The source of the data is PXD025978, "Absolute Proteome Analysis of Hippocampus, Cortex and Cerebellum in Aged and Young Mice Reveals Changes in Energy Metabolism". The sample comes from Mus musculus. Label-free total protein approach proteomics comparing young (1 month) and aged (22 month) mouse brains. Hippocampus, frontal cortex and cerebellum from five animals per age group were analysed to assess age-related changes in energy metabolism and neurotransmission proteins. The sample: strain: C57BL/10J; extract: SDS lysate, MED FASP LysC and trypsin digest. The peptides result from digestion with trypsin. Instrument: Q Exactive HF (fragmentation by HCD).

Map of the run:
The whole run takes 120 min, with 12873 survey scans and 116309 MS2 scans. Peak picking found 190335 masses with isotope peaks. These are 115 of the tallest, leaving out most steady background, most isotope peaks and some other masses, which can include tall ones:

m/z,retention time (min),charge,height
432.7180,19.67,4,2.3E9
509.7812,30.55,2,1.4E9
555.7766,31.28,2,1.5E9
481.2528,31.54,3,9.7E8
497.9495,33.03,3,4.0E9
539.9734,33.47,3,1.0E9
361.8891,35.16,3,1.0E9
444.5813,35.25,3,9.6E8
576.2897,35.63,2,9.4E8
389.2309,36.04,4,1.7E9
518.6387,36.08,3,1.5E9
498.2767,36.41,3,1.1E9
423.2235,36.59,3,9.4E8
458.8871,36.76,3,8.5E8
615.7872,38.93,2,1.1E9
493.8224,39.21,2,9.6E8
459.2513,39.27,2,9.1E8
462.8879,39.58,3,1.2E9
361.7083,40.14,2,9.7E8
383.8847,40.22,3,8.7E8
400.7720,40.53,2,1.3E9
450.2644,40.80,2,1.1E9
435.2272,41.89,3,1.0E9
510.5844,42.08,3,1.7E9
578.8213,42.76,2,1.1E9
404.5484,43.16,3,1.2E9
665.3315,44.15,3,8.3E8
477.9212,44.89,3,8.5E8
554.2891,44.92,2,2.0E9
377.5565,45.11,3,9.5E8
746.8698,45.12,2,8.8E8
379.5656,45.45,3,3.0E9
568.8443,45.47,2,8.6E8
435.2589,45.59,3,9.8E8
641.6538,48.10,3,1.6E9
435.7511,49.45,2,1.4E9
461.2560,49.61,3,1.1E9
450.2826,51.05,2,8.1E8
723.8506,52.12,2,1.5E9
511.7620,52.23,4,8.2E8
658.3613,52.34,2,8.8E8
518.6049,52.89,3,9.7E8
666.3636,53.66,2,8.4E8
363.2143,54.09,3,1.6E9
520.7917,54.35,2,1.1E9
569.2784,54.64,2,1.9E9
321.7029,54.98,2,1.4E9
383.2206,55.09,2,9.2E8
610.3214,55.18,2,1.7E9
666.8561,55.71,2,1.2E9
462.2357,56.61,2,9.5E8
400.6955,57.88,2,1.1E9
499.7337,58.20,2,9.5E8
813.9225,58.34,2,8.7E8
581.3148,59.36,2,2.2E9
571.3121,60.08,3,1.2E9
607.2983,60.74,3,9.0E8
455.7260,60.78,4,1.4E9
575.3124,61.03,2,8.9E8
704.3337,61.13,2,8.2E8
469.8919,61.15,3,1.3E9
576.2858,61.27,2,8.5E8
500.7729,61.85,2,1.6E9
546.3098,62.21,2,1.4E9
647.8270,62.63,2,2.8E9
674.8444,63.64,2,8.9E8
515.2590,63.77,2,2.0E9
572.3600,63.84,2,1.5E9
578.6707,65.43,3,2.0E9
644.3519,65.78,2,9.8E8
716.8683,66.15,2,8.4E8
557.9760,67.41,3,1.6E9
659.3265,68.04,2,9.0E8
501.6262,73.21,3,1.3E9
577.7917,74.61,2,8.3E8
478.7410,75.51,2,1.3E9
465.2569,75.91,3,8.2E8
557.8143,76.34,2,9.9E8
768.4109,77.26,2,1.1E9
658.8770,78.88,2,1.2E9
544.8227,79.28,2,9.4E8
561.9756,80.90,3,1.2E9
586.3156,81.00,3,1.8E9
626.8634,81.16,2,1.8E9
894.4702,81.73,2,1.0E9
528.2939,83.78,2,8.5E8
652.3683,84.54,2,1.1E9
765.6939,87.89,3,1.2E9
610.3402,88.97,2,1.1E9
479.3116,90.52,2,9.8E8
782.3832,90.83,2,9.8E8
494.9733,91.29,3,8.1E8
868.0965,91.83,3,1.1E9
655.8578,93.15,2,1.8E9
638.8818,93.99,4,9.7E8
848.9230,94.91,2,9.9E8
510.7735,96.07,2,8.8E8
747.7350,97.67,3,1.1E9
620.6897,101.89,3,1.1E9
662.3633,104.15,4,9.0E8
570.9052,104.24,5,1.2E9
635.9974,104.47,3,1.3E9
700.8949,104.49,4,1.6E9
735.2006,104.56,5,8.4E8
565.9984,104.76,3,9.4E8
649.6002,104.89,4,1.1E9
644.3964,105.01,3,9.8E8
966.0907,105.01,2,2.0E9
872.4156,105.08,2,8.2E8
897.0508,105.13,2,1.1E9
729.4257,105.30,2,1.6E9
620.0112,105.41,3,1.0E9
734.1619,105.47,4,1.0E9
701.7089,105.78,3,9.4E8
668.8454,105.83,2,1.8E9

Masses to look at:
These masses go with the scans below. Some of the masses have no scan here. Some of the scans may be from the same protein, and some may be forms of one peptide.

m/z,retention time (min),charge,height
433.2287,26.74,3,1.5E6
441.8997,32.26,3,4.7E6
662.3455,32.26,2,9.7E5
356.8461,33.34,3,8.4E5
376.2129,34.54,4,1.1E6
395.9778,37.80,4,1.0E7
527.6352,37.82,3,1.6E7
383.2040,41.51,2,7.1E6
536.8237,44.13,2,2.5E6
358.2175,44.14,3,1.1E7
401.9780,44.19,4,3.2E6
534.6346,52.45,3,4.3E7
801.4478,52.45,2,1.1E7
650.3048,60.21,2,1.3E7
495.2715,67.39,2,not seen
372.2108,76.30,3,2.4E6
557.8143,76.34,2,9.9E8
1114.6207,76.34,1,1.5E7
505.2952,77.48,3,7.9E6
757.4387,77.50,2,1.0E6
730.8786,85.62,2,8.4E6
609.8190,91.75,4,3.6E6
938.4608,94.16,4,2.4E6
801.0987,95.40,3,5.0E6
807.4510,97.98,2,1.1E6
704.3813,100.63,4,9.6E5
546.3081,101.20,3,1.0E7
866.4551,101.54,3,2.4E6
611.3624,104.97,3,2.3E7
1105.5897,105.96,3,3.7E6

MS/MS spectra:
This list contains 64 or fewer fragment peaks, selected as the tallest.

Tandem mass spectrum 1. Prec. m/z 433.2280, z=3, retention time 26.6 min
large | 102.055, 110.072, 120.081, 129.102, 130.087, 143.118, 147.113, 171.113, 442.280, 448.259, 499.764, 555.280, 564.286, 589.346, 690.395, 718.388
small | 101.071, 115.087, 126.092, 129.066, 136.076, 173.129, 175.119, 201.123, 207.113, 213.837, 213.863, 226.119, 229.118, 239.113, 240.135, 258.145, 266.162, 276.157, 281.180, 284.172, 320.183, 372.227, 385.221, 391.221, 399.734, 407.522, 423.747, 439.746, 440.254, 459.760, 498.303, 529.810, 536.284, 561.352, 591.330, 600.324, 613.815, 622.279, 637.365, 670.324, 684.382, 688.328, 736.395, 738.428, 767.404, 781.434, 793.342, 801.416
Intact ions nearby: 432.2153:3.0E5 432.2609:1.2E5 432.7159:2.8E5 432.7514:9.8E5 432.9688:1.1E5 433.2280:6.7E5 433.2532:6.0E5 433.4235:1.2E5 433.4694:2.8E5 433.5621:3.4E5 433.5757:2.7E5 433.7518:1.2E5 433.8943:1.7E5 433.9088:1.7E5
Fragment matches: y1 175.119, y4 448.259, y7²⁺ 399.734, y9²⁺ 499.764, y10²⁺ 564.286, y11²⁺ 613.815, b2 171.113, y6-NH3 684.382, y7-NH3 781.434, y7-NH3²⁺ 391.221, y8-NH3²⁺ 439.746, y10-H2O²⁺ 555.280, a2 143.118, Imm-E 102.055
Peptide call: AVECPPPRTTAR
Probability correct: 0.99
From: Lysine--tRNA ligase (Kars1, Q99MN1)

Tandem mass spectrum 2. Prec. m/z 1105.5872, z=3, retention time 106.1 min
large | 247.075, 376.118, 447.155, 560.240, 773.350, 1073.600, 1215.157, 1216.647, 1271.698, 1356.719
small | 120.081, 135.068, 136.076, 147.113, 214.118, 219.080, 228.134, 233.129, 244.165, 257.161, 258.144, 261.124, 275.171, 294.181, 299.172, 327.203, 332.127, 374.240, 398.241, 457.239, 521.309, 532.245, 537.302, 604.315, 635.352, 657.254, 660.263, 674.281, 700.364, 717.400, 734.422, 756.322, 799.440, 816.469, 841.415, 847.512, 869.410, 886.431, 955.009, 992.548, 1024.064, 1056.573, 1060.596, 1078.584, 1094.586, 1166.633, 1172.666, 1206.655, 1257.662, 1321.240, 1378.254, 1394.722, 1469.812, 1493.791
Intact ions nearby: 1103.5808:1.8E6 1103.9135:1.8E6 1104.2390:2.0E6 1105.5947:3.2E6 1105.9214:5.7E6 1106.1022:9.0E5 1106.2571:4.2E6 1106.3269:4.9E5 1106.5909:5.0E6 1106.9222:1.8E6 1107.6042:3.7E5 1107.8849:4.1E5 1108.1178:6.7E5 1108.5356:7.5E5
Fragment matches: y1 147.113, y2 275.171, y3 374.240, y4 521.309, y5 635.352, y6 734.422, y7 847.512, y9 1073.600, y9²⁺ 537.302, y10 1172.666, y18²⁺ 1060.596, y20²⁺ 1166.633, y21²⁺ 1215.157, y22²⁺ 1271.698, y23²⁺ 1321.240, y24²⁺ 1378.254, b2 247.075, b3 376.118, b4 447.155, b5 560.240, b6 674.281, b7 773.350, b8 886.431, y2-H2O 257.161, y2-NH3 258.144, y6-NH3 717.400, y9-NH3 1056.573, y21-NH3²⁺ 1206.655, b6-NH3 657.254, b7-NH3 756.322, b8-NH3 869.410, a2 219.080, a5 532.245, int. NV 214.118, int. LN 228.134, int. ALN 299.172, int. LNV 327.203, int. MEA 332.127, int. ALNV 398.241, int. PEIVNF 700.364, Imm-F 120.081, Imm-Y 136.076
Peptide call: DMEALNVLPPDVLTRVSEYVPEIVNFVQK
Probability correct: 0.99
From: Cysteine--tRNA ligase, cytoplasmic (Cars1, Q9ER72)

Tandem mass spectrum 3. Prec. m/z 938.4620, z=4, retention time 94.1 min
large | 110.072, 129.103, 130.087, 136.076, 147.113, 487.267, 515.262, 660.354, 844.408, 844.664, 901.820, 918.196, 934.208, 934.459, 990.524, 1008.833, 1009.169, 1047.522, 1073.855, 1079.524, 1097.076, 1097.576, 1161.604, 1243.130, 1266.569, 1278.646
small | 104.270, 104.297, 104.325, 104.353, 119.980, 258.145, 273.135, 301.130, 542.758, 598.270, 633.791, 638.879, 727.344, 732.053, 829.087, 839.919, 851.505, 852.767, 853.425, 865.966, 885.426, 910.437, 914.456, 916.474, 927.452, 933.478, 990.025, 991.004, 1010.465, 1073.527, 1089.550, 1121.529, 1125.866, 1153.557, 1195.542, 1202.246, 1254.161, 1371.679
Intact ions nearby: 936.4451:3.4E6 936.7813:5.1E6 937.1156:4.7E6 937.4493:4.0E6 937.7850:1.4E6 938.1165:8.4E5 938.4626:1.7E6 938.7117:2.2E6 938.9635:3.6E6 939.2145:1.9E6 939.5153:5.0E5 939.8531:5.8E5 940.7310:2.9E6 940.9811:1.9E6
Fragment matches: y1 147.113, y14²⁺ 865.966, y16²⁺ 990.025, y16³⁺ 660.354, y18²⁺ 1097.076, y19²⁺ 1161.604, y20²⁺ 1243.130, y20³⁺ 829.087, y21²⁺ 1278.646, y21³⁺ 852.767, y23³⁺ 914.456, y26³⁺ 1008.833, y28³⁺ 1079.524, b4 515.262, b6 727.344, b9 1010.465, b11 1195.542, b11²⁺ 598.270, b12 1266.569, b12²⁺ 633.791, b29³⁺ 1121.529, b31³⁺ 1202.246, y1-H2O 129.103, y1-NH3 130.087, y2-H2O 258.145, a4 487.267, precursor-NH3⁴⁺ 934.208, int. YH-CO 273.135, int. YH 301.130, Imm-H 110.072, Imm-Y 136.076, precursor-NH3⁴⁺ M+1 934.459, y26³⁺ M+1 1009.169, y18²⁺ M+1 1097.576
Peptide call: ITYHPDGPEGQAYEVDFTPPFRRISMVEELEK
Probability correct: 0.90
From: Lysine--tRNA ligase (Kars1, Q99MN1)

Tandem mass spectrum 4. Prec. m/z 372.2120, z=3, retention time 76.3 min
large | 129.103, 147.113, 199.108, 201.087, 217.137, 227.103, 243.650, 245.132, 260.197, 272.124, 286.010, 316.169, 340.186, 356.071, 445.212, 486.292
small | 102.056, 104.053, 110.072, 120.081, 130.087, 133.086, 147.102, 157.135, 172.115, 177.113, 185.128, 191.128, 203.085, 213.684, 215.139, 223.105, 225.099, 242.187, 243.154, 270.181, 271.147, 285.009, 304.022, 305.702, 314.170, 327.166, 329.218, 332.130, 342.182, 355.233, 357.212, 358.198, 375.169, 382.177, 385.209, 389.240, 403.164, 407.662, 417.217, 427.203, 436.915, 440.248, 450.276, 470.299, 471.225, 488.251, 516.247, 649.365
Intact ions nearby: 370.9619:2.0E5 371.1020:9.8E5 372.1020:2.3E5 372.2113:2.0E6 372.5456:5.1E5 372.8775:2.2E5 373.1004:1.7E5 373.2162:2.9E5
Fragment matches: y1 147.113, y2 260.197, y3 389.240, y4 486.292, y4²⁺ 243.650, b2 245.132, b3 316.169, b4 445.212, b5 516.247, y1-H2O 129.103, y1-NH3 130.087, y2-H2O 242.187, b4-H2O 427.203, a2 217.137, a4 417.217, a5 488.251, int. IA-CO 157.135, int. IA 185.128, int. PE-CO 199.108, int. AE 201.087, int. PE 227.103, int. AEA 272.124, int. IAE 314.170, int. IPE 340.186, int. IAEA 385.209, Imm-E 102.056, Imm-M 104.053
Peptide call: MIAEAIPELK
Probability correct: 0.99
From: Malate dehydrogenase, mitochondrial (Mdh2, P08249)

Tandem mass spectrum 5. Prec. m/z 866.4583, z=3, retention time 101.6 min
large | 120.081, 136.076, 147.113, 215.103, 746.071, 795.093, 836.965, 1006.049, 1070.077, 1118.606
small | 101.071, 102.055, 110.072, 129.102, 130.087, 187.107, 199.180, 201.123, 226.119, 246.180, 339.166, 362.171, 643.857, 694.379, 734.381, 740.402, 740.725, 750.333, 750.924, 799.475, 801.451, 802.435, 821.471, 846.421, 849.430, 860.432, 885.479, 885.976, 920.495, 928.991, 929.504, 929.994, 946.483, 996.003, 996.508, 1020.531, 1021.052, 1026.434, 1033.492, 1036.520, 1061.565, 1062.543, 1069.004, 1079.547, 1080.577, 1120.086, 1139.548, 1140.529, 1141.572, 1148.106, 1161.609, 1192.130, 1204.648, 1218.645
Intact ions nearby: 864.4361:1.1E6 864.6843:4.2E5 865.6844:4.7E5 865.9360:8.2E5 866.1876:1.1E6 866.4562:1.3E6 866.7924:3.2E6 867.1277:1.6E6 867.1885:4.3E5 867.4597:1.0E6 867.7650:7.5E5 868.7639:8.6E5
Fragment matches: y1 147.113, y2 246.180, y12²⁺ 643.857, y13²⁺ 694.379, y14²⁺ 750.924, y15²⁺ 801.451, y16²⁺ 836.965, y19²⁺ 1006.049, y20²⁺ 1070.077, y21²⁺ 1118.606, y21³⁺ 746.071, y22²⁺ 1192.130, y22³⁺ 795.093, b2 215.103, b3 362.171, b20²⁺ 1062.543, y1-H2O 129.102, y1-NH3 130.087, y20-NH3²⁺ 1061.565, a2 187.107, int. PQ 226.119, int. D[-18.0106]QL 339.166, Imm-Q 101.071, Imm-E 102.055, Imm-F 120.081
Peptide call: VDFPQD[-18.0106]QLATLTGRIQEAGTEVVK
Probability correct: 0.85
From: Malate dehydrogenase, mitochondrial (Mdh2, P08249)

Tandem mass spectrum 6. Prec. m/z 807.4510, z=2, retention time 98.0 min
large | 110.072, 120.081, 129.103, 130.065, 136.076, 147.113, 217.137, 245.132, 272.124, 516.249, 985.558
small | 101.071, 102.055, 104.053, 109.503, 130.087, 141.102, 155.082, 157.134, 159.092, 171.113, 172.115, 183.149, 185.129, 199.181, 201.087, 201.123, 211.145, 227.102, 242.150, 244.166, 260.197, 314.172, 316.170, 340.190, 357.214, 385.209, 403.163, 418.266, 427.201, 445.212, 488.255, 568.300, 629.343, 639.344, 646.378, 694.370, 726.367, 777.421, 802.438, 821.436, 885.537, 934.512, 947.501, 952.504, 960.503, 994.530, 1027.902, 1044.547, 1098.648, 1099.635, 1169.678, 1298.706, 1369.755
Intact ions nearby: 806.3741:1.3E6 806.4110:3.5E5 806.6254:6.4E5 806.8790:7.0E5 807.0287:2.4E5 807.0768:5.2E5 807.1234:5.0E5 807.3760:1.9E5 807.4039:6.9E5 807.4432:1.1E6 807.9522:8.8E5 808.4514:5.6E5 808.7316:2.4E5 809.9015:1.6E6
Against scan 4, this peptide measures about 499.27 Da heavier. Recurring here: that scan's b2, b3, b4, b5, y1 and y2. Shifted by that mass: scan 4's y4 to 985.558 (y8 here).
Fragment matches: y1 147.113, y2 260.197, y4 418.266, y5 646.378, y8 985.558, y9 1098.648, y10 1169.678, y12 1369.755, b2 245.132, b3 316.170, b4 445.212, b5 516.249, y1-H2O 129.103, y1-NH3 130.087, b4-H2O 427.201, a2 217.137, a5 488.255, int. IA-CO 157.134, int. IP-CO 183.149, int. IA 185.129, int. AE 201.087, int. SI 201.123, int. IP 211.145, int. PE 227.102, int. AEA 272.124, int. IAE 314.172, int. IPE 340.190, int. IAEA 385.209, int. PELK[+100.0160] 568.300, int. PELK[+100.0160]AS 726.367, Imm-E 102.055, Imm-M 104.053
Peptide call: MIAEAIPELK[+100.0160]ASIK
Probability correct: 0.90
From: Malate dehydrogenase, mitochondrial (Mdh2, P08249)

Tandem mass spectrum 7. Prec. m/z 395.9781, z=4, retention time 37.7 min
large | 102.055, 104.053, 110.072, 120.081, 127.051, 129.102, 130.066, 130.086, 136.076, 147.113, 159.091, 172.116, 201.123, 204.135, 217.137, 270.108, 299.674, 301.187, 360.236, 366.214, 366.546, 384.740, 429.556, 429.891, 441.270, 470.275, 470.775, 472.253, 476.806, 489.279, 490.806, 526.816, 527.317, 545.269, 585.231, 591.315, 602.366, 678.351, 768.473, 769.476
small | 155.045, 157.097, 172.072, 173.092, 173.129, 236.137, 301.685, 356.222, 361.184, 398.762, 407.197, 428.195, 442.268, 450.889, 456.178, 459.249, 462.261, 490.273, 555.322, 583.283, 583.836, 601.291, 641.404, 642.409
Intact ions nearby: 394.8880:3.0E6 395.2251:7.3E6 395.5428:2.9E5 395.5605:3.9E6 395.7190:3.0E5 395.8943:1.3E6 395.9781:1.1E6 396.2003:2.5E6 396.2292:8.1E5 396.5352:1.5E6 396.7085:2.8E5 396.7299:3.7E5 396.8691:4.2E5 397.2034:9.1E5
Fragment matches: y1 147.113, y2 204.135, y3 301.187, y5 472.253, y6 601.291, b5²⁺ 299.674, b6²⁺ 356.222, b8²⁺ 441.270, b9²⁺ 490.806, b10²⁺ 555.322, b11²⁺ 583.836, y1-H2O 129.102, y1-NH3 130.086, y6-H2O 583.283, Imm-E 102.055
Peptide call: LRRGDIIGVEGNPGK
Probability correct: 0.99
From: Lysine--tRNA ligase (Kars1, Q99MN1)

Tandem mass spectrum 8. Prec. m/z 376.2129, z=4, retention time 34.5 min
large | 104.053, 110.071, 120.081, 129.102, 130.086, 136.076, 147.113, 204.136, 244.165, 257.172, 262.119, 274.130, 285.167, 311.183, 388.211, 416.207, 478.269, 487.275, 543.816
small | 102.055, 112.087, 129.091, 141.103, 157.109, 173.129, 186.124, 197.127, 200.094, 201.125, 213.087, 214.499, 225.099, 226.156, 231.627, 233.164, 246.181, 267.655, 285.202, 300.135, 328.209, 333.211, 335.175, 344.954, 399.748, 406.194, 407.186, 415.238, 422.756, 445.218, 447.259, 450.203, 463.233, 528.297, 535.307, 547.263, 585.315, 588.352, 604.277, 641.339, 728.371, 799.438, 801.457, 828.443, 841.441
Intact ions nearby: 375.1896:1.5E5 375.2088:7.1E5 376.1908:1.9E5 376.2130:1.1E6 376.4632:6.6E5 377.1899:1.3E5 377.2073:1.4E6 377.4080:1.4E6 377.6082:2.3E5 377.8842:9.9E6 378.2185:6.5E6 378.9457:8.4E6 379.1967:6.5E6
Fragment matches: y1 147.113, y2 246.181, y3 333.211, y4 447.259, y7²⁺ 422.756, y8²⁺ 487.275, y9²⁺ 543.816, b2 285.167, b3 416.207, b8²⁺ 528.297, b9²⁺ 585.315, y1-H2O 129.102, y1-NH3 130.086, y8-H2O²⁺ 478.269, y9-NH3²⁺ 535.307, b3-NH3²⁺ 200.094, a2 257.172, a3 388.211, Imm-E 102.055, Imm-M 104.053, Imm-R-NH3 112.087
Peptide call: RQMLERIQNSVK
Probability correct: 0.99
From: Cysteine--tRNA ligase, cytoplasmic (Cars1, Q9ER72)

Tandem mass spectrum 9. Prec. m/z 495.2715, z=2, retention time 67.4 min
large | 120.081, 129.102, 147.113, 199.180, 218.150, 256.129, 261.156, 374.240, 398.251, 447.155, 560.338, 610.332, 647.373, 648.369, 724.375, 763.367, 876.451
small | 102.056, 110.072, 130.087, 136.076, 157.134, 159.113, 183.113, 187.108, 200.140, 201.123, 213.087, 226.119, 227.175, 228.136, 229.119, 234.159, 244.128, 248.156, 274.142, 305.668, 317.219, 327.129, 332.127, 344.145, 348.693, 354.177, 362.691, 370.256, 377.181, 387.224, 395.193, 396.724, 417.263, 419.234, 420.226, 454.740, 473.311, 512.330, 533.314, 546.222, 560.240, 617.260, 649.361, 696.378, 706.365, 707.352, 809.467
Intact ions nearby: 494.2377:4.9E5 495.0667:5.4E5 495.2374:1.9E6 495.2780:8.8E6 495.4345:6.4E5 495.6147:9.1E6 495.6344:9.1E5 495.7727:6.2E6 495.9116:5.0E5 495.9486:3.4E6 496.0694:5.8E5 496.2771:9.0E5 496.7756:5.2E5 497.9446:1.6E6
Fragment matches: y1 147.113, y2 218.150, y3 317.219, y4 420.226, y5 533.314, y7 763.367, y8 876.451, b2 227.175, y1-H2O 129.102, y1-NH3 130.087, y2-H2O 200.140, y2-NH3 201.123, a2 199.180, int. DIC 332.127, int. LDD 344.145, int. DDIC 447.155
Peptide call: ILDDICVAK
Probability correct: 0.99
From: Lysine--tRNA ligase (Kars1, Q99MN1)
Likely co-fragmented peptide: ARGLPDNISSVLNK/3 at m/z 495.28, with y2 261.156, y3 374.240, b4 398.251, y4 473.311, y5 560.338, b6 610.332, y6 647.373, b7 724.375

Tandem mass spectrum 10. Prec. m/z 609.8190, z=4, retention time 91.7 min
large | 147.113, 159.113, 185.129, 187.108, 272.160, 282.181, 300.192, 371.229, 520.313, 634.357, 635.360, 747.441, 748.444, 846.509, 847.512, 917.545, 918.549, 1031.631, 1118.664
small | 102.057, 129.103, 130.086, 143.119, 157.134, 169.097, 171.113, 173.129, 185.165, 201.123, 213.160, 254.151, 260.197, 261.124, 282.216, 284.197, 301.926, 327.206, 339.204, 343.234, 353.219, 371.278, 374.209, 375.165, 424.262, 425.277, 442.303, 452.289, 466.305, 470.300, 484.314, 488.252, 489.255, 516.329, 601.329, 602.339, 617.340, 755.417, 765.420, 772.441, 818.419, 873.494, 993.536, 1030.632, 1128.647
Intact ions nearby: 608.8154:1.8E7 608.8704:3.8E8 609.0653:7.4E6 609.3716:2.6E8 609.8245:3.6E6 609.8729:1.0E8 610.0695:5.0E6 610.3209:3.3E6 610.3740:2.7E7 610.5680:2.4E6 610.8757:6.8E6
Fragment matches: no assignments
Peptide call: unknown
Part of the spectrum fits: VSLAVLNPYIK/2 at m/z 608.87, with y1 147.113, b2 187.108, y2 260.197, b3 300.192, b4 371.229, b5 470.300, y4 520.313, y5 634.357, y6 747.441, y7 846.509, y8 917.545, y9 1030.632

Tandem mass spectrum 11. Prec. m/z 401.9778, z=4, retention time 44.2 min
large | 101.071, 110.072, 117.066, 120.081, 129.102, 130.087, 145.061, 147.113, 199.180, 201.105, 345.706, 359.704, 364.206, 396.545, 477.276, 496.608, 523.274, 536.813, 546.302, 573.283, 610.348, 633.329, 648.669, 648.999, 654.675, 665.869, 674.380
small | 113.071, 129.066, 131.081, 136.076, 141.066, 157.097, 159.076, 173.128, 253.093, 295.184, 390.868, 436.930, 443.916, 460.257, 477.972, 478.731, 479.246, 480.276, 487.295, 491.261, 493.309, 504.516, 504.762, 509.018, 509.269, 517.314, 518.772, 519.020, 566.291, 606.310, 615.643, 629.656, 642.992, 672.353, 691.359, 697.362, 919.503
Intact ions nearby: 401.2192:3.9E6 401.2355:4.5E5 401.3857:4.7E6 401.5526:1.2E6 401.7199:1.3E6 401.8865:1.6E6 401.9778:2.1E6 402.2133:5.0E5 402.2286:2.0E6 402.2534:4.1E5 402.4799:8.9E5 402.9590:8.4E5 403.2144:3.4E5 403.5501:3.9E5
Fragment matches: y1 147.113, y5 546.302, y6 633.329, y9²⁺ 480.276, y10²⁺ 536.813, y11²⁺ 610.348, y12²⁺ 674.380, b2 157.097, y1-NH3 130.087, y12-NH3²⁺ 665.869, a2 129.102, Imm-Q 101.071, Imm-F 120.081
Peptide call: VGTQFIRGISGGERK
Probability correct: 0.99
From: Broad substrate specificity ATP-binding cassette transporter ABCG2 (Abcg2, Q7TMS5)

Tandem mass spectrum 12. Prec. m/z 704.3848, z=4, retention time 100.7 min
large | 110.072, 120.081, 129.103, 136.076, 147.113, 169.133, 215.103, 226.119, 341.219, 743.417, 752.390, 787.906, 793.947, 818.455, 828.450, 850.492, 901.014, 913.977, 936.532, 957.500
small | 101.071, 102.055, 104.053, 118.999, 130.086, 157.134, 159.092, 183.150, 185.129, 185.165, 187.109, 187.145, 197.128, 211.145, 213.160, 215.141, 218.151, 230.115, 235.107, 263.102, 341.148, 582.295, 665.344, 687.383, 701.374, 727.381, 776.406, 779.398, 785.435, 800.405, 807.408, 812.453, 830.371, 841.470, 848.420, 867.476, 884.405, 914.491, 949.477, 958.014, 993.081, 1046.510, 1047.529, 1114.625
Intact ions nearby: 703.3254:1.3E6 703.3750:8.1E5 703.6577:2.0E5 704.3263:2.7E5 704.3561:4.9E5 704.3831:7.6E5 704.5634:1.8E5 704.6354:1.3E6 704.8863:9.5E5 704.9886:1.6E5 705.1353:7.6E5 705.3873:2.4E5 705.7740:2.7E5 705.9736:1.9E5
Compared with scan 5, the neutral mass is about 217.16 Da heavier. Shared peaks include that scan's b2 and y1. Shifted by that mass, divided by the ion's charge: scan 5's y19²⁺ to 1114.625 (y21²⁺ here), y21³⁺ to 818.455 (y23³⁺ here), y22³⁺ to 867.476 (y24³⁺ here).
Fragment matches: y1 147.113, y2 218.151, y14²⁺ 743.417, y15²⁺ 793.947, y16²⁺ 850.492, y17²⁺ 901.014, y18²⁺ 936.532, y19²⁺ 993.081, y21²⁺ 1114.625, y23³⁺ 818.455, y24³⁺ 867.476, b2 215.103, b7 830.371, b15²⁺ 828.450, y1-H2O 129.103, y1-NH3 130.086, y15-NH3²⁺ 785.435, a2 187.109, int. LA-CO 157.134, int. LA 185.129, int. TL-CO 187.145, int. TL-H2O 197.128, int. TL 215.141, int. PQ 226.119, int. AGT 230.115, int. DF-CO 235.107, int. DF 263.102, int. PQD 341.148, Imm-Q 101.071, Imm-E 102.055, Imm-F 120.081
Peptide call: VDFPQDQLATLTGRIQEAGTEVVKAK
Probability correct: 0.90
From: Malate dehydrogenase, mitochondrial (Mdh2, P08249)

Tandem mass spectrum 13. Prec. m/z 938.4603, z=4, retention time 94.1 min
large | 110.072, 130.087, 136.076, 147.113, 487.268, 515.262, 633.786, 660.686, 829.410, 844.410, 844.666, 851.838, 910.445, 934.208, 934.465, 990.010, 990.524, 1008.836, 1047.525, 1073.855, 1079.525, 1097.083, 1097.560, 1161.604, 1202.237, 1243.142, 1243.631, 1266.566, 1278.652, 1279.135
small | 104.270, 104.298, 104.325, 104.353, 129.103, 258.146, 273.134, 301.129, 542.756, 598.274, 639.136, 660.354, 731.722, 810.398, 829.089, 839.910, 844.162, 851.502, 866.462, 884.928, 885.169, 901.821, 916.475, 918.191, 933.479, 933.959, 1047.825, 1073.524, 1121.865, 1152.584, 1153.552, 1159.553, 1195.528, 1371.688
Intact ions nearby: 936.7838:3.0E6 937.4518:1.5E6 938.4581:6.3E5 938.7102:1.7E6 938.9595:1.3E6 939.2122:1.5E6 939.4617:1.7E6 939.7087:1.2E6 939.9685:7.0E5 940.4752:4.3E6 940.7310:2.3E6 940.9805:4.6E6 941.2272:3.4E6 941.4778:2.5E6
Same precursor as scan 3 and at about the same time. The peaks in common include scan 3's y16³⁺, y18²⁺, y19²⁺, y20²⁺, y20³⁺, y21²⁺, y26³⁺ and y28³⁺.
Fragment matches: y1 147.113, y15²⁺ 916.475, y16²⁺ 990.010, y16³⁺ 660.354, y17²⁺ 1047.525, y18²⁺ 1097.083, y18³⁺ 731.722, y19²⁺ 1161.604, y20²⁺ 1243.142, y20³⁺ 829.089, y21²⁺ 1278.652, y26³⁺ 1008.836, y28³⁺ 1079.525, y29⁴⁺ 844.162, y30⁴⁺ 884.928, b4 515.262, b11 1195.528, b11²⁺ 598.274, b12 1266.566, b12²⁺ 633.786, b31³⁺ 1202.237, y1-H2O 129.103, y1-NH3 130.087, y2-H2O 258.146, y19-H2O²⁺ 1152.584, a4 487.268, precursor-H2O⁴⁺ 933.959, precursor-NH3⁴⁺ 934.208, int. YH-CO 273.134, int. YH 301.129, Imm-H 110.072, Imm-Y 136.076, y16³⁺ M+1 660.686, y29⁴⁺ M+1 844.410, y29⁴⁺ M+2 844.666, precursor-NH3⁴⁺ M+1 934.465
Peptide call: ITYHPDGPEGQAYEVDFTPPFRRISMVEELEK
Probability correct: 0.90
From: Lysine--tRNA ligase (Kars1, Q99MN1)

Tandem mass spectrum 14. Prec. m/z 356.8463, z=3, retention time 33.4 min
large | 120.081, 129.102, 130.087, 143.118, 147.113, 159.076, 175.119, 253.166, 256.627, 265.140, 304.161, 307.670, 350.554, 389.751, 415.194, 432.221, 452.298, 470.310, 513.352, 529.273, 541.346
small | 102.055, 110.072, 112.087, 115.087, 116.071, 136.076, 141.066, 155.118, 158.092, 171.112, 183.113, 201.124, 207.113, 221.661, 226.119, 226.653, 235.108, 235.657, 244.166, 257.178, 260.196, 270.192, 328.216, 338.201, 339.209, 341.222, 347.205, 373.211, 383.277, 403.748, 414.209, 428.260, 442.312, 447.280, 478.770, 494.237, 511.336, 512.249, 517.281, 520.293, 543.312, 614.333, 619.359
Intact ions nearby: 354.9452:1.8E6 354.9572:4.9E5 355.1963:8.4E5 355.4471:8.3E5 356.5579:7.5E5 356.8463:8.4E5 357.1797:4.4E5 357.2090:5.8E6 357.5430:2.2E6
Fragment matches: y1 147.113, y4 520.293, y5 619.359, y1-H2O 129.102, y1-NH3 130.087, y7-H2O²⁺ 432.221, a2 159.076, Imm-E 102.055, Imm-F 120.081
Peptide call: GEDFVKNMK isolated at M+1
Probability correct: 0.60
From: Malate dehydrogenase, mitochondrial (Mdh2, P08249), if the peptide is right

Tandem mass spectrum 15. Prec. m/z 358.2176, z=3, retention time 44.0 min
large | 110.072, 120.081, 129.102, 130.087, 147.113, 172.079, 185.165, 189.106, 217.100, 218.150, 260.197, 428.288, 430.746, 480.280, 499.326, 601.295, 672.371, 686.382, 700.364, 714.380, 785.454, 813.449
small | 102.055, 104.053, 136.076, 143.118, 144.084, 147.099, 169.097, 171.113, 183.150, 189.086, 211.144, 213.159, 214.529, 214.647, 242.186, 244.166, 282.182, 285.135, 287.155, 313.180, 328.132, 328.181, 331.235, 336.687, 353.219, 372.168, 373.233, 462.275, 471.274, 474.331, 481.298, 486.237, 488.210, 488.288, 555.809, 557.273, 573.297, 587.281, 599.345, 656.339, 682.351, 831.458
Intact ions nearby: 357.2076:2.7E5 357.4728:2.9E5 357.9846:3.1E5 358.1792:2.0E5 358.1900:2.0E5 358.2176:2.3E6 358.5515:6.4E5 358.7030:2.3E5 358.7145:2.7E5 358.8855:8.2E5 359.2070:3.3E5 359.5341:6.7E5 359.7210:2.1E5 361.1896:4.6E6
Fragment matches: y1 147.113, y2 260.197, y4 474.331, y6²⁺ 373.233, y7²⁺ 430.746, y8²⁺ 480.280, b2 213.159, b6 700.364, b7 813.449, y1-H2O 129.102, y1-NH3 130.087, y2-H2O 242.186, y8-H2O²⁺ 471.274, b6-H2O 682.351, a2 185.165, a6 672.371, a7 785.454, int. DRDT 488.210
Peptide call: LVDRDTLLK
Probability correct: 0.99
From: Cysteine--tRNA ligase, cytoplasmic (Cars1, Q9ER72)

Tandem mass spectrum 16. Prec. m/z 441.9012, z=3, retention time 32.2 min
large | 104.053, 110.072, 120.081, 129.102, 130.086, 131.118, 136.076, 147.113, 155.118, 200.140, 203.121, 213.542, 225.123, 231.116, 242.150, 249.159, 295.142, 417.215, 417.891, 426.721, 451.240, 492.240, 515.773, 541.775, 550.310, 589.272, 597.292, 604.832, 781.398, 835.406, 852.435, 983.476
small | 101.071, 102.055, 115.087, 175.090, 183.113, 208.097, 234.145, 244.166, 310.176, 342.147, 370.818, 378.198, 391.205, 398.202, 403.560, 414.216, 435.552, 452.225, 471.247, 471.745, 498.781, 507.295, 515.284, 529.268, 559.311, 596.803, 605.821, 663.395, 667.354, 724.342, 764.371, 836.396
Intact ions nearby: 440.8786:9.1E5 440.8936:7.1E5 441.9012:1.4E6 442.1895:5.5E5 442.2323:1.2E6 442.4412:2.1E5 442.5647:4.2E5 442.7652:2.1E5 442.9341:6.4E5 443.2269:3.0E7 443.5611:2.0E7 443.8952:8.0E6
Fragment matches: y1 147.113, y2 310.176, y5 667.354, y6 781.398, y6²⁺ 391.205, y7 852.435, y7²⁺ 426.721, y8 983.476, y8²⁺ 492.240, y9²⁺ 541.775, b2 242.150, y1-H2O 129.102, y1-NH3 130.086, y6-NH3 764.371, y7-NH3 835.406, y10-H2O²⁺ 596.803, y10-NH3²⁺ 597.292, b2-NH3 225.123, int. VM-CO 203.121, int. VM 231.116, Imm-Q 101.071, Imm-M 104.053, Imm-Y 136.076
Peptide call: LQVMANSRNYK
Probability correct: 0.99
From: Lysine--tRNA ligase (Kars1, Q99MN1)

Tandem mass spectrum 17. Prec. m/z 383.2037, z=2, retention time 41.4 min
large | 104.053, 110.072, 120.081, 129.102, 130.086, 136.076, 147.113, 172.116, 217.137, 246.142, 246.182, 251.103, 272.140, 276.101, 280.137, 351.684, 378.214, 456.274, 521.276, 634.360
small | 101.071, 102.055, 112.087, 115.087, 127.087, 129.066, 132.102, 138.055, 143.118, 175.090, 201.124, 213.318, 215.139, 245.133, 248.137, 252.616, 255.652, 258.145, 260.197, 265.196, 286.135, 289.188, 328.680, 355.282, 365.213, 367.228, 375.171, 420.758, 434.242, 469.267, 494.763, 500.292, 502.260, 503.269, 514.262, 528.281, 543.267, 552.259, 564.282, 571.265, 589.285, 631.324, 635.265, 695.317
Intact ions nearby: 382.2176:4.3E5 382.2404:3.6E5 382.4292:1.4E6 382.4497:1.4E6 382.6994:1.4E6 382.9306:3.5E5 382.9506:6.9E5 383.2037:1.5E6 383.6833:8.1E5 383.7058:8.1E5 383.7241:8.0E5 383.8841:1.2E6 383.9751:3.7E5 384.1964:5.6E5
Fragment matches: y1 147.113, y2 246.182, y4 434.242, y5 521.276, y6 634.360, b2 245.133, y1-H2O 129.102, y1-NH3 130.086, y5-H2O 503.269, a2 217.137, int. LSG 258.145, int. SGM 276.101, int. SGMV 375.171, Imm-M 104.053
Peptide call: MLSGMVK
Probability correct: 0.85
From: Lysine--tRNA ligase (Kars1, Q99MN1)

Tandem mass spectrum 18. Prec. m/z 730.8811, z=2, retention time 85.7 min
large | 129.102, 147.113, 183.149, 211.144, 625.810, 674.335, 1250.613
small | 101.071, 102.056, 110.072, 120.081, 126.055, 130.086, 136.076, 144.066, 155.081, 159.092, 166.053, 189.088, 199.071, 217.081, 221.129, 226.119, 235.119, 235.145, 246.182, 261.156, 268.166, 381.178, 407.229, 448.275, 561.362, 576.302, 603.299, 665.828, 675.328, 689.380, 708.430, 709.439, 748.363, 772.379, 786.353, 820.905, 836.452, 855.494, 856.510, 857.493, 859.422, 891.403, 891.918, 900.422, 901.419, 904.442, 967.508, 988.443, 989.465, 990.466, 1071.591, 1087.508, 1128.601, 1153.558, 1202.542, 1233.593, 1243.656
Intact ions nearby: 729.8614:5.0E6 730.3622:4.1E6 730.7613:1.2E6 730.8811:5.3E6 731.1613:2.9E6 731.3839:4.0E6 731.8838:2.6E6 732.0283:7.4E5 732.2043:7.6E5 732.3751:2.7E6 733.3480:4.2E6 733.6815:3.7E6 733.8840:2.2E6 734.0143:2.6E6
Fragment matches: y1 147.113, y2 261.156, y5 576.302, y6 689.380, y7 836.452, y10 1153.558, y11 1250.613, y11²⁺ 625.810, y12²⁺ 674.335, b2 211.144, y1-H2O 129.102, y1-NH3 130.086, y11-NH3 1233.593, y12-NH3²⁺ 665.828, a2 183.149, int. PG 155.081, int. SE-CO 189.088, int. SE-H2O 199.071, int. SE 217.081, int. PPGE 381.178, Imm-E 102.056, Imm-F 120.081
Peptide call: IPPGEMFLSEVNK
Probability correct: 0.99
From: a variant or close relative of Cysteine--tRNA ligase, cytoplasmic (Cars1, Q9ER72)

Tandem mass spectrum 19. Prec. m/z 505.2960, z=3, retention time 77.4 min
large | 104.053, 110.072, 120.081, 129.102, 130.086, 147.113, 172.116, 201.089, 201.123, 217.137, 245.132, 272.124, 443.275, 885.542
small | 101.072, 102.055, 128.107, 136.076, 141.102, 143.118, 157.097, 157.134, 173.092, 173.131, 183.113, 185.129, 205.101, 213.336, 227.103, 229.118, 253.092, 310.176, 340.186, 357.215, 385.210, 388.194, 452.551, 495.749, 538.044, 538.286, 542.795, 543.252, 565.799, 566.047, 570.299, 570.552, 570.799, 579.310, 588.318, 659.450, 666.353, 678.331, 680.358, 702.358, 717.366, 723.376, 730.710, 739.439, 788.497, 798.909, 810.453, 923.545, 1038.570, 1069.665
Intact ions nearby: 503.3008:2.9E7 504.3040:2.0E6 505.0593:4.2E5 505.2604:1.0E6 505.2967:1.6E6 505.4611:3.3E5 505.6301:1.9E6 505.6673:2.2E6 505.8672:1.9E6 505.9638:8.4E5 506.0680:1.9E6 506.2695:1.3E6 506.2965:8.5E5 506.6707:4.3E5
Compared with scan 6, this peptide measures about 100.02 Da lighter. Recurring here: scan 6's b2 and y1. Shifted by that mass: scan 6's y8 to 885.542, y10 to 1069.665.
Fragment matches: y1 147.113, y6 659.450, y7 788.497, y8 885.542, y8²⁺ 443.275, y10 1069.665, b2 245.132, y1-H2O 129.102, y1-NH3 130.086, y4-NH3²⁺ 201.123, a2 217.137, int. IA-CO 157.134, int. AE-CO 173.092, int. IA 185.129, int. AE 201.089, int. PE 227.103, int. AEA 272.124, int. IPE 340.186, int. IAEA 385.210, Imm-E 102.055, Imm-M 104.053
Peptide call: MIAEAIPELKASIK
Probability correct: 0.90
From: Malate dehydrogenase, mitochondrial (Mdh2, P08249)

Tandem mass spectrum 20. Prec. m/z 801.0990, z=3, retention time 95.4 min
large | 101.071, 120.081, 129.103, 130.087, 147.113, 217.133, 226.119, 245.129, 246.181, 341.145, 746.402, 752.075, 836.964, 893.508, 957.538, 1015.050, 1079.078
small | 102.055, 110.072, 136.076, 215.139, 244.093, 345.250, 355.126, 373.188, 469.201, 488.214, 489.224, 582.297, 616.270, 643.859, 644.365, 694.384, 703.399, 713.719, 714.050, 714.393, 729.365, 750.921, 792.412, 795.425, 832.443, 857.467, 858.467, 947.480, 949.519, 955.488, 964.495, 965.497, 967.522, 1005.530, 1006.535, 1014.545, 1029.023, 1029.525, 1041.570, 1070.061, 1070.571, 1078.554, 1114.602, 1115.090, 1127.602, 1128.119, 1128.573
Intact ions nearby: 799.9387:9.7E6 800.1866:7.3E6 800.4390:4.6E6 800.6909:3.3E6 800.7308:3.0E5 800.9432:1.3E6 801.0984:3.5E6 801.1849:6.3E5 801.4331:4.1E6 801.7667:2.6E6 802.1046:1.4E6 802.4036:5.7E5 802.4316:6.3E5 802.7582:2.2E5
Compared with scan 12, the neutral mass is about 413.23 Da lighter. The peaks in common include that scan's y1. Moved by the same mass, divided by the ion's charge: that scan's y16²⁺ to 643.859 (y12²⁺ here), y17²⁺ to 694.384 (y13²⁺ here).
Fragment matches: y1 147.113, y2 246.181, y3 345.250, y7 703.399, y8 832.443, y12²⁺ 643.859, y13²⁺ 694.384, y14²⁺ 750.921, y16²⁺ 836.964, y17²⁺ 893.508, y18²⁺ 957.538, y19²⁺ 1015.050, y20²⁺ 1079.078, y21²⁺ 1127.602, y21³⁺ 752.075, b2 245.129, b3 373.188, b4 488.214, b5 616.270, b6 729.365, b18²⁺ 964.495, b19²⁺ 1029.023, b20²⁺ 1078.554, y1-H2O 129.103, y1-NH3 130.087, y19-NH3²⁺ 1006.535, y20-NH3²⁺ 1070.571, b18-H2O²⁺ 955.488, a2 217.133, precursor-NH3³⁺ 795.425, int. TL 215.139, int. PQ 226.119, int. QD 244.093, int. PQD 341.145, int. PQDQ 469.201, Imm-Q 101.071, Imm-E 102.055, Imm-F 120.081, y12²⁺ M+1 644.365, b19²⁺ M+1 1029.525
Peptide call: FPQDQLATLTGRIQEAGTEVVK
Probability correct: 0.99
From: Malate dehydrogenase, mitochondrial (Mdh2, P08249)

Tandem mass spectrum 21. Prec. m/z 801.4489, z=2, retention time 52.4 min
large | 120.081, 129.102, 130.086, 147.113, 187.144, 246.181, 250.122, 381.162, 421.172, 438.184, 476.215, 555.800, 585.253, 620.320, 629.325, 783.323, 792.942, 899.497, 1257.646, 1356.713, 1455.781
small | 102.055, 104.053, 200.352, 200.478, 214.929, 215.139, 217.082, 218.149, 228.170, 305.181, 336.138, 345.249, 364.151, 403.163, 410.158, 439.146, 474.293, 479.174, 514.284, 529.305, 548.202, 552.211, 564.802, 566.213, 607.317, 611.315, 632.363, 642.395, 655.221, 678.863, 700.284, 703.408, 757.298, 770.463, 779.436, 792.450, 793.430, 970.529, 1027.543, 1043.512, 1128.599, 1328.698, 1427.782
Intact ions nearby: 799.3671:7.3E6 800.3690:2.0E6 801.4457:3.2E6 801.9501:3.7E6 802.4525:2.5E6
Against scan 20, this peptide measures about 799.39 Da lighter. Recurring here: that scan's y1, y2, y3 and y7. Shifted by that mass, divided by the ion's charge: scan 20's b18²⁺ to 564.802 (b11²⁺ here), b19²⁺ to 629.325 (b12²⁺ here), b20²⁺ to 678.863 (b13²⁺ here).
Fragment matches: y1 147.113, y2 246.181, y3 345.249, y4 474.293, y6 632.363, y7 703.408, b2 215.139, b5 529.305, b6 642.395, b8 899.497, b9 970.529, b10 1027.543, b10²⁺ 514.284, b11 1128.599, b11²⁺ 564.802, b12 1257.646, b12²⁺ 629.325, b13 1356.713, b13²⁺ 678.863, b14 1455.781, y1-H2O 129.102, y1-NH3 130.086, y2-H2O 228.170, b11-H2O²⁺ 555.800, b12-H2O²⁺ 620.320, a2 187.144, a14 1427.782, precursor-H2O²⁺ 792.450, precursor-NH3²⁺ 792.942, Imm-E 102.055
Peptide call: TLTGRIQEAGTEVVK
Probability correct: 0.99
From: Malate dehydrogenase, mitochondrial (Mdh2, P08249)

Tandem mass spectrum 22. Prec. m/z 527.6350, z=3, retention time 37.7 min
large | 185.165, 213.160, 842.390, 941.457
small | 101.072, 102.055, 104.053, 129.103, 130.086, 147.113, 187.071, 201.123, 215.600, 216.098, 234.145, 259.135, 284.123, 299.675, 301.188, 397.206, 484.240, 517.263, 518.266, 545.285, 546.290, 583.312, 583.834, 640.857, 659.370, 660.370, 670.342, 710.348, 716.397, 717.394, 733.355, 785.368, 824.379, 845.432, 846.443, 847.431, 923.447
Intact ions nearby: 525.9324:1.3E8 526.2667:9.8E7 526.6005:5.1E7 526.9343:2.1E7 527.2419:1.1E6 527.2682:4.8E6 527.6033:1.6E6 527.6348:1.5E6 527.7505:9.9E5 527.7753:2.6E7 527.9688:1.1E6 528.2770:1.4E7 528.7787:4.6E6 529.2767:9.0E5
Same neutral mass as scan 7, at another charge and at about the same time. Shared peaks include that scan's b5²⁺, b11²⁺, y1 and y3.
Fragment matches: y1 147.113, y3 301.188, b5²⁺ 299.675, b11²⁺ 583.834, b12²⁺ 640.857, y1-H2O 129.103, y1-NH3 130.086, Imm-E 102.055
Peptide call: LRRGDIIGVEGNPGK
Probability correct: 0.90
From: Lysine--tRNA ligase (Kars1, Q99MN1)
Likely co-fragmented peptide: LVGDSVSYSK/2 at m/z 527.78, with b2 213.160, y2 234.145, y3 397.206, y4 484.240, y5 583.312, y6 670.342, y7 785.368, y8 842.390, y9 941.457

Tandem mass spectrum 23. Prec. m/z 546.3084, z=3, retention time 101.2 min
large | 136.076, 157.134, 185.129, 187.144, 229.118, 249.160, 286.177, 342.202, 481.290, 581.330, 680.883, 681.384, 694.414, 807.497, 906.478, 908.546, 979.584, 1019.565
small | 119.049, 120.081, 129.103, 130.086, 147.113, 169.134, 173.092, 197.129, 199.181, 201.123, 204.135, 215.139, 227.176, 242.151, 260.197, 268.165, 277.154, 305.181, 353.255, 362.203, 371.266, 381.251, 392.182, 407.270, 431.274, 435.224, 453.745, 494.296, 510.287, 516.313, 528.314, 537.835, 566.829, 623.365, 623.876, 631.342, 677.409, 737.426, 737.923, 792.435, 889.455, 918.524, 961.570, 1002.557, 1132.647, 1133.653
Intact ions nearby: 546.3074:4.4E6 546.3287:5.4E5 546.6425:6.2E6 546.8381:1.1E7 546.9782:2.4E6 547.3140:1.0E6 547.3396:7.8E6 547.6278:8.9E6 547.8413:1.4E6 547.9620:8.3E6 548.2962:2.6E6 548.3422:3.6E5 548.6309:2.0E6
Fragment matches: y1 147.113, y3 431.274, y5 677.409, y6 792.435, y7 906.478, y7²⁺ 453.745, y8 1019.565, y8²⁺ 510.287, y9 1132.647, y9²⁺ 566.829, y10²⁺ 623.365, y11²⁺ 680.883, y12²⁺ 737.426, b2 277.154, b3 392.182, y1-H2O 129.103, y1-NH3 130.086, y7-NH3 889.455, a2 249.160, int. LDL 342.202, Imm-F 120.081, Imm-Y 136.076, y11²⁺ M+1 681.384, y12²⁺ M+1 737.923, y9 M+1 1133.653
Peptide call: YLDLILNDFVRQK
Probability correct: 0.99
From: Lysine--tRNA ligase (Kars1, Q99MN1)
Likely co-fragmented peptide: IATLISSFLK/2 at m/z 546.84, with b2 185.129, y2 260.197, b3 286.177, y4 494.296, y5 581.330, y6 694.414, y7 807.497, y8 908.546, y9 979.584

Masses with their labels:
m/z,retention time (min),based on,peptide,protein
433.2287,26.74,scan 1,AVECPPPRTTAR,Kars1
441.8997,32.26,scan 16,LQVMANSRNYK,Kars1
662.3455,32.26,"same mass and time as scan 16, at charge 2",LQVMANSRNYK,Kars1
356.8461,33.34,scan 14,GEDFVKNMK isolated at M+1 (uncertain),"Mdh2, if the peptide is right"
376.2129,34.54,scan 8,RQMLERIQNSVK,Cars1
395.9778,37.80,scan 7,LRRGDIIGVEGNPGK,Kars1
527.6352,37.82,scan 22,LRRGDIIGVEGNPGK,Kars1
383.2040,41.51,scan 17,MLSGMVK,Kars1
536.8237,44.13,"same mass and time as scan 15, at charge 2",LVDRDTLLK,Cars1
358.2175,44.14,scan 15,LVDRDTLLK,Cars1
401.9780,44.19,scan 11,VGTQFIRGISGGERK,Abcg2
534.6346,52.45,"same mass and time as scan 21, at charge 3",TLTGRIQEAGTEVVK,Mdh2
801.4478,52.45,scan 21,TLTGRIQEAGTEVVK,Mdh2
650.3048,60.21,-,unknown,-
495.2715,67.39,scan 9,ILDDICVAK,Kars1
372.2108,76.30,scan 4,MIAEAIPELK,Mdh2
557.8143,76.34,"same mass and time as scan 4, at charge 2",MIAEAIPELK,Mdh2
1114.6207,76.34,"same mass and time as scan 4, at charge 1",MIAEAIPELK,Mdh2
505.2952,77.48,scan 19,MIAEAIPELKASIK,Mdh2
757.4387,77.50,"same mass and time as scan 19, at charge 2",MIAEAIPELKASIK,Mdh2
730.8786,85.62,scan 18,IPPGEMFLSEVNK,a variant or close relative of Cars1
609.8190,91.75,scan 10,unknown,-
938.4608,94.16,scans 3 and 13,ITYHPDGPEGQAYEVDFTPPFRRISMVEELEK,Kars1
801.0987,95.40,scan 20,FPQDQLATLTGRIQEAGTEVVK,Mdh2
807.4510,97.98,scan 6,MIAEAIPELK[+100.0160]ASIK,Mdh2
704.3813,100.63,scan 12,VDFPQDQLATLTGRIQEAGTEVVKAK,Mdh2
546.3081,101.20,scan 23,YLDLILNDFVRQK,Kars1
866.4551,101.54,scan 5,VDFPQD[-18.0106]QLATLTGRIQEAGTEVVK,Mdh2
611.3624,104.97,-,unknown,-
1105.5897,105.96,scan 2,DMEALNVLPPDVLTRVSEYVPEIVNFVQK,Cars1

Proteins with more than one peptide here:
- Scans 1, 3, 7, 9, 13, 16, 17, 22 and 23: 7 peptides of Lysine--tRNA ligase (Kars1, Q99MN1). These scans cover residues 152-162, 174-188, 229-241, 355-361, 369-400 and 420-440 of its 595 residues.
- Scans 2, 8, 15 and 18: 4 peptides of Cysteine--tRNA ligase, cytoplasmic (Cars1, Q9ER72) or of its close relatives.
- Scans 4, 5, 6, 12, 19, 20 and 21: 6 peptides of Malate dehydrogenase, mitochondrial (Mdh2, P08249). These scans cover residues 216-241 and 315-328 of its 338 residues. Scan 14 may belong here too.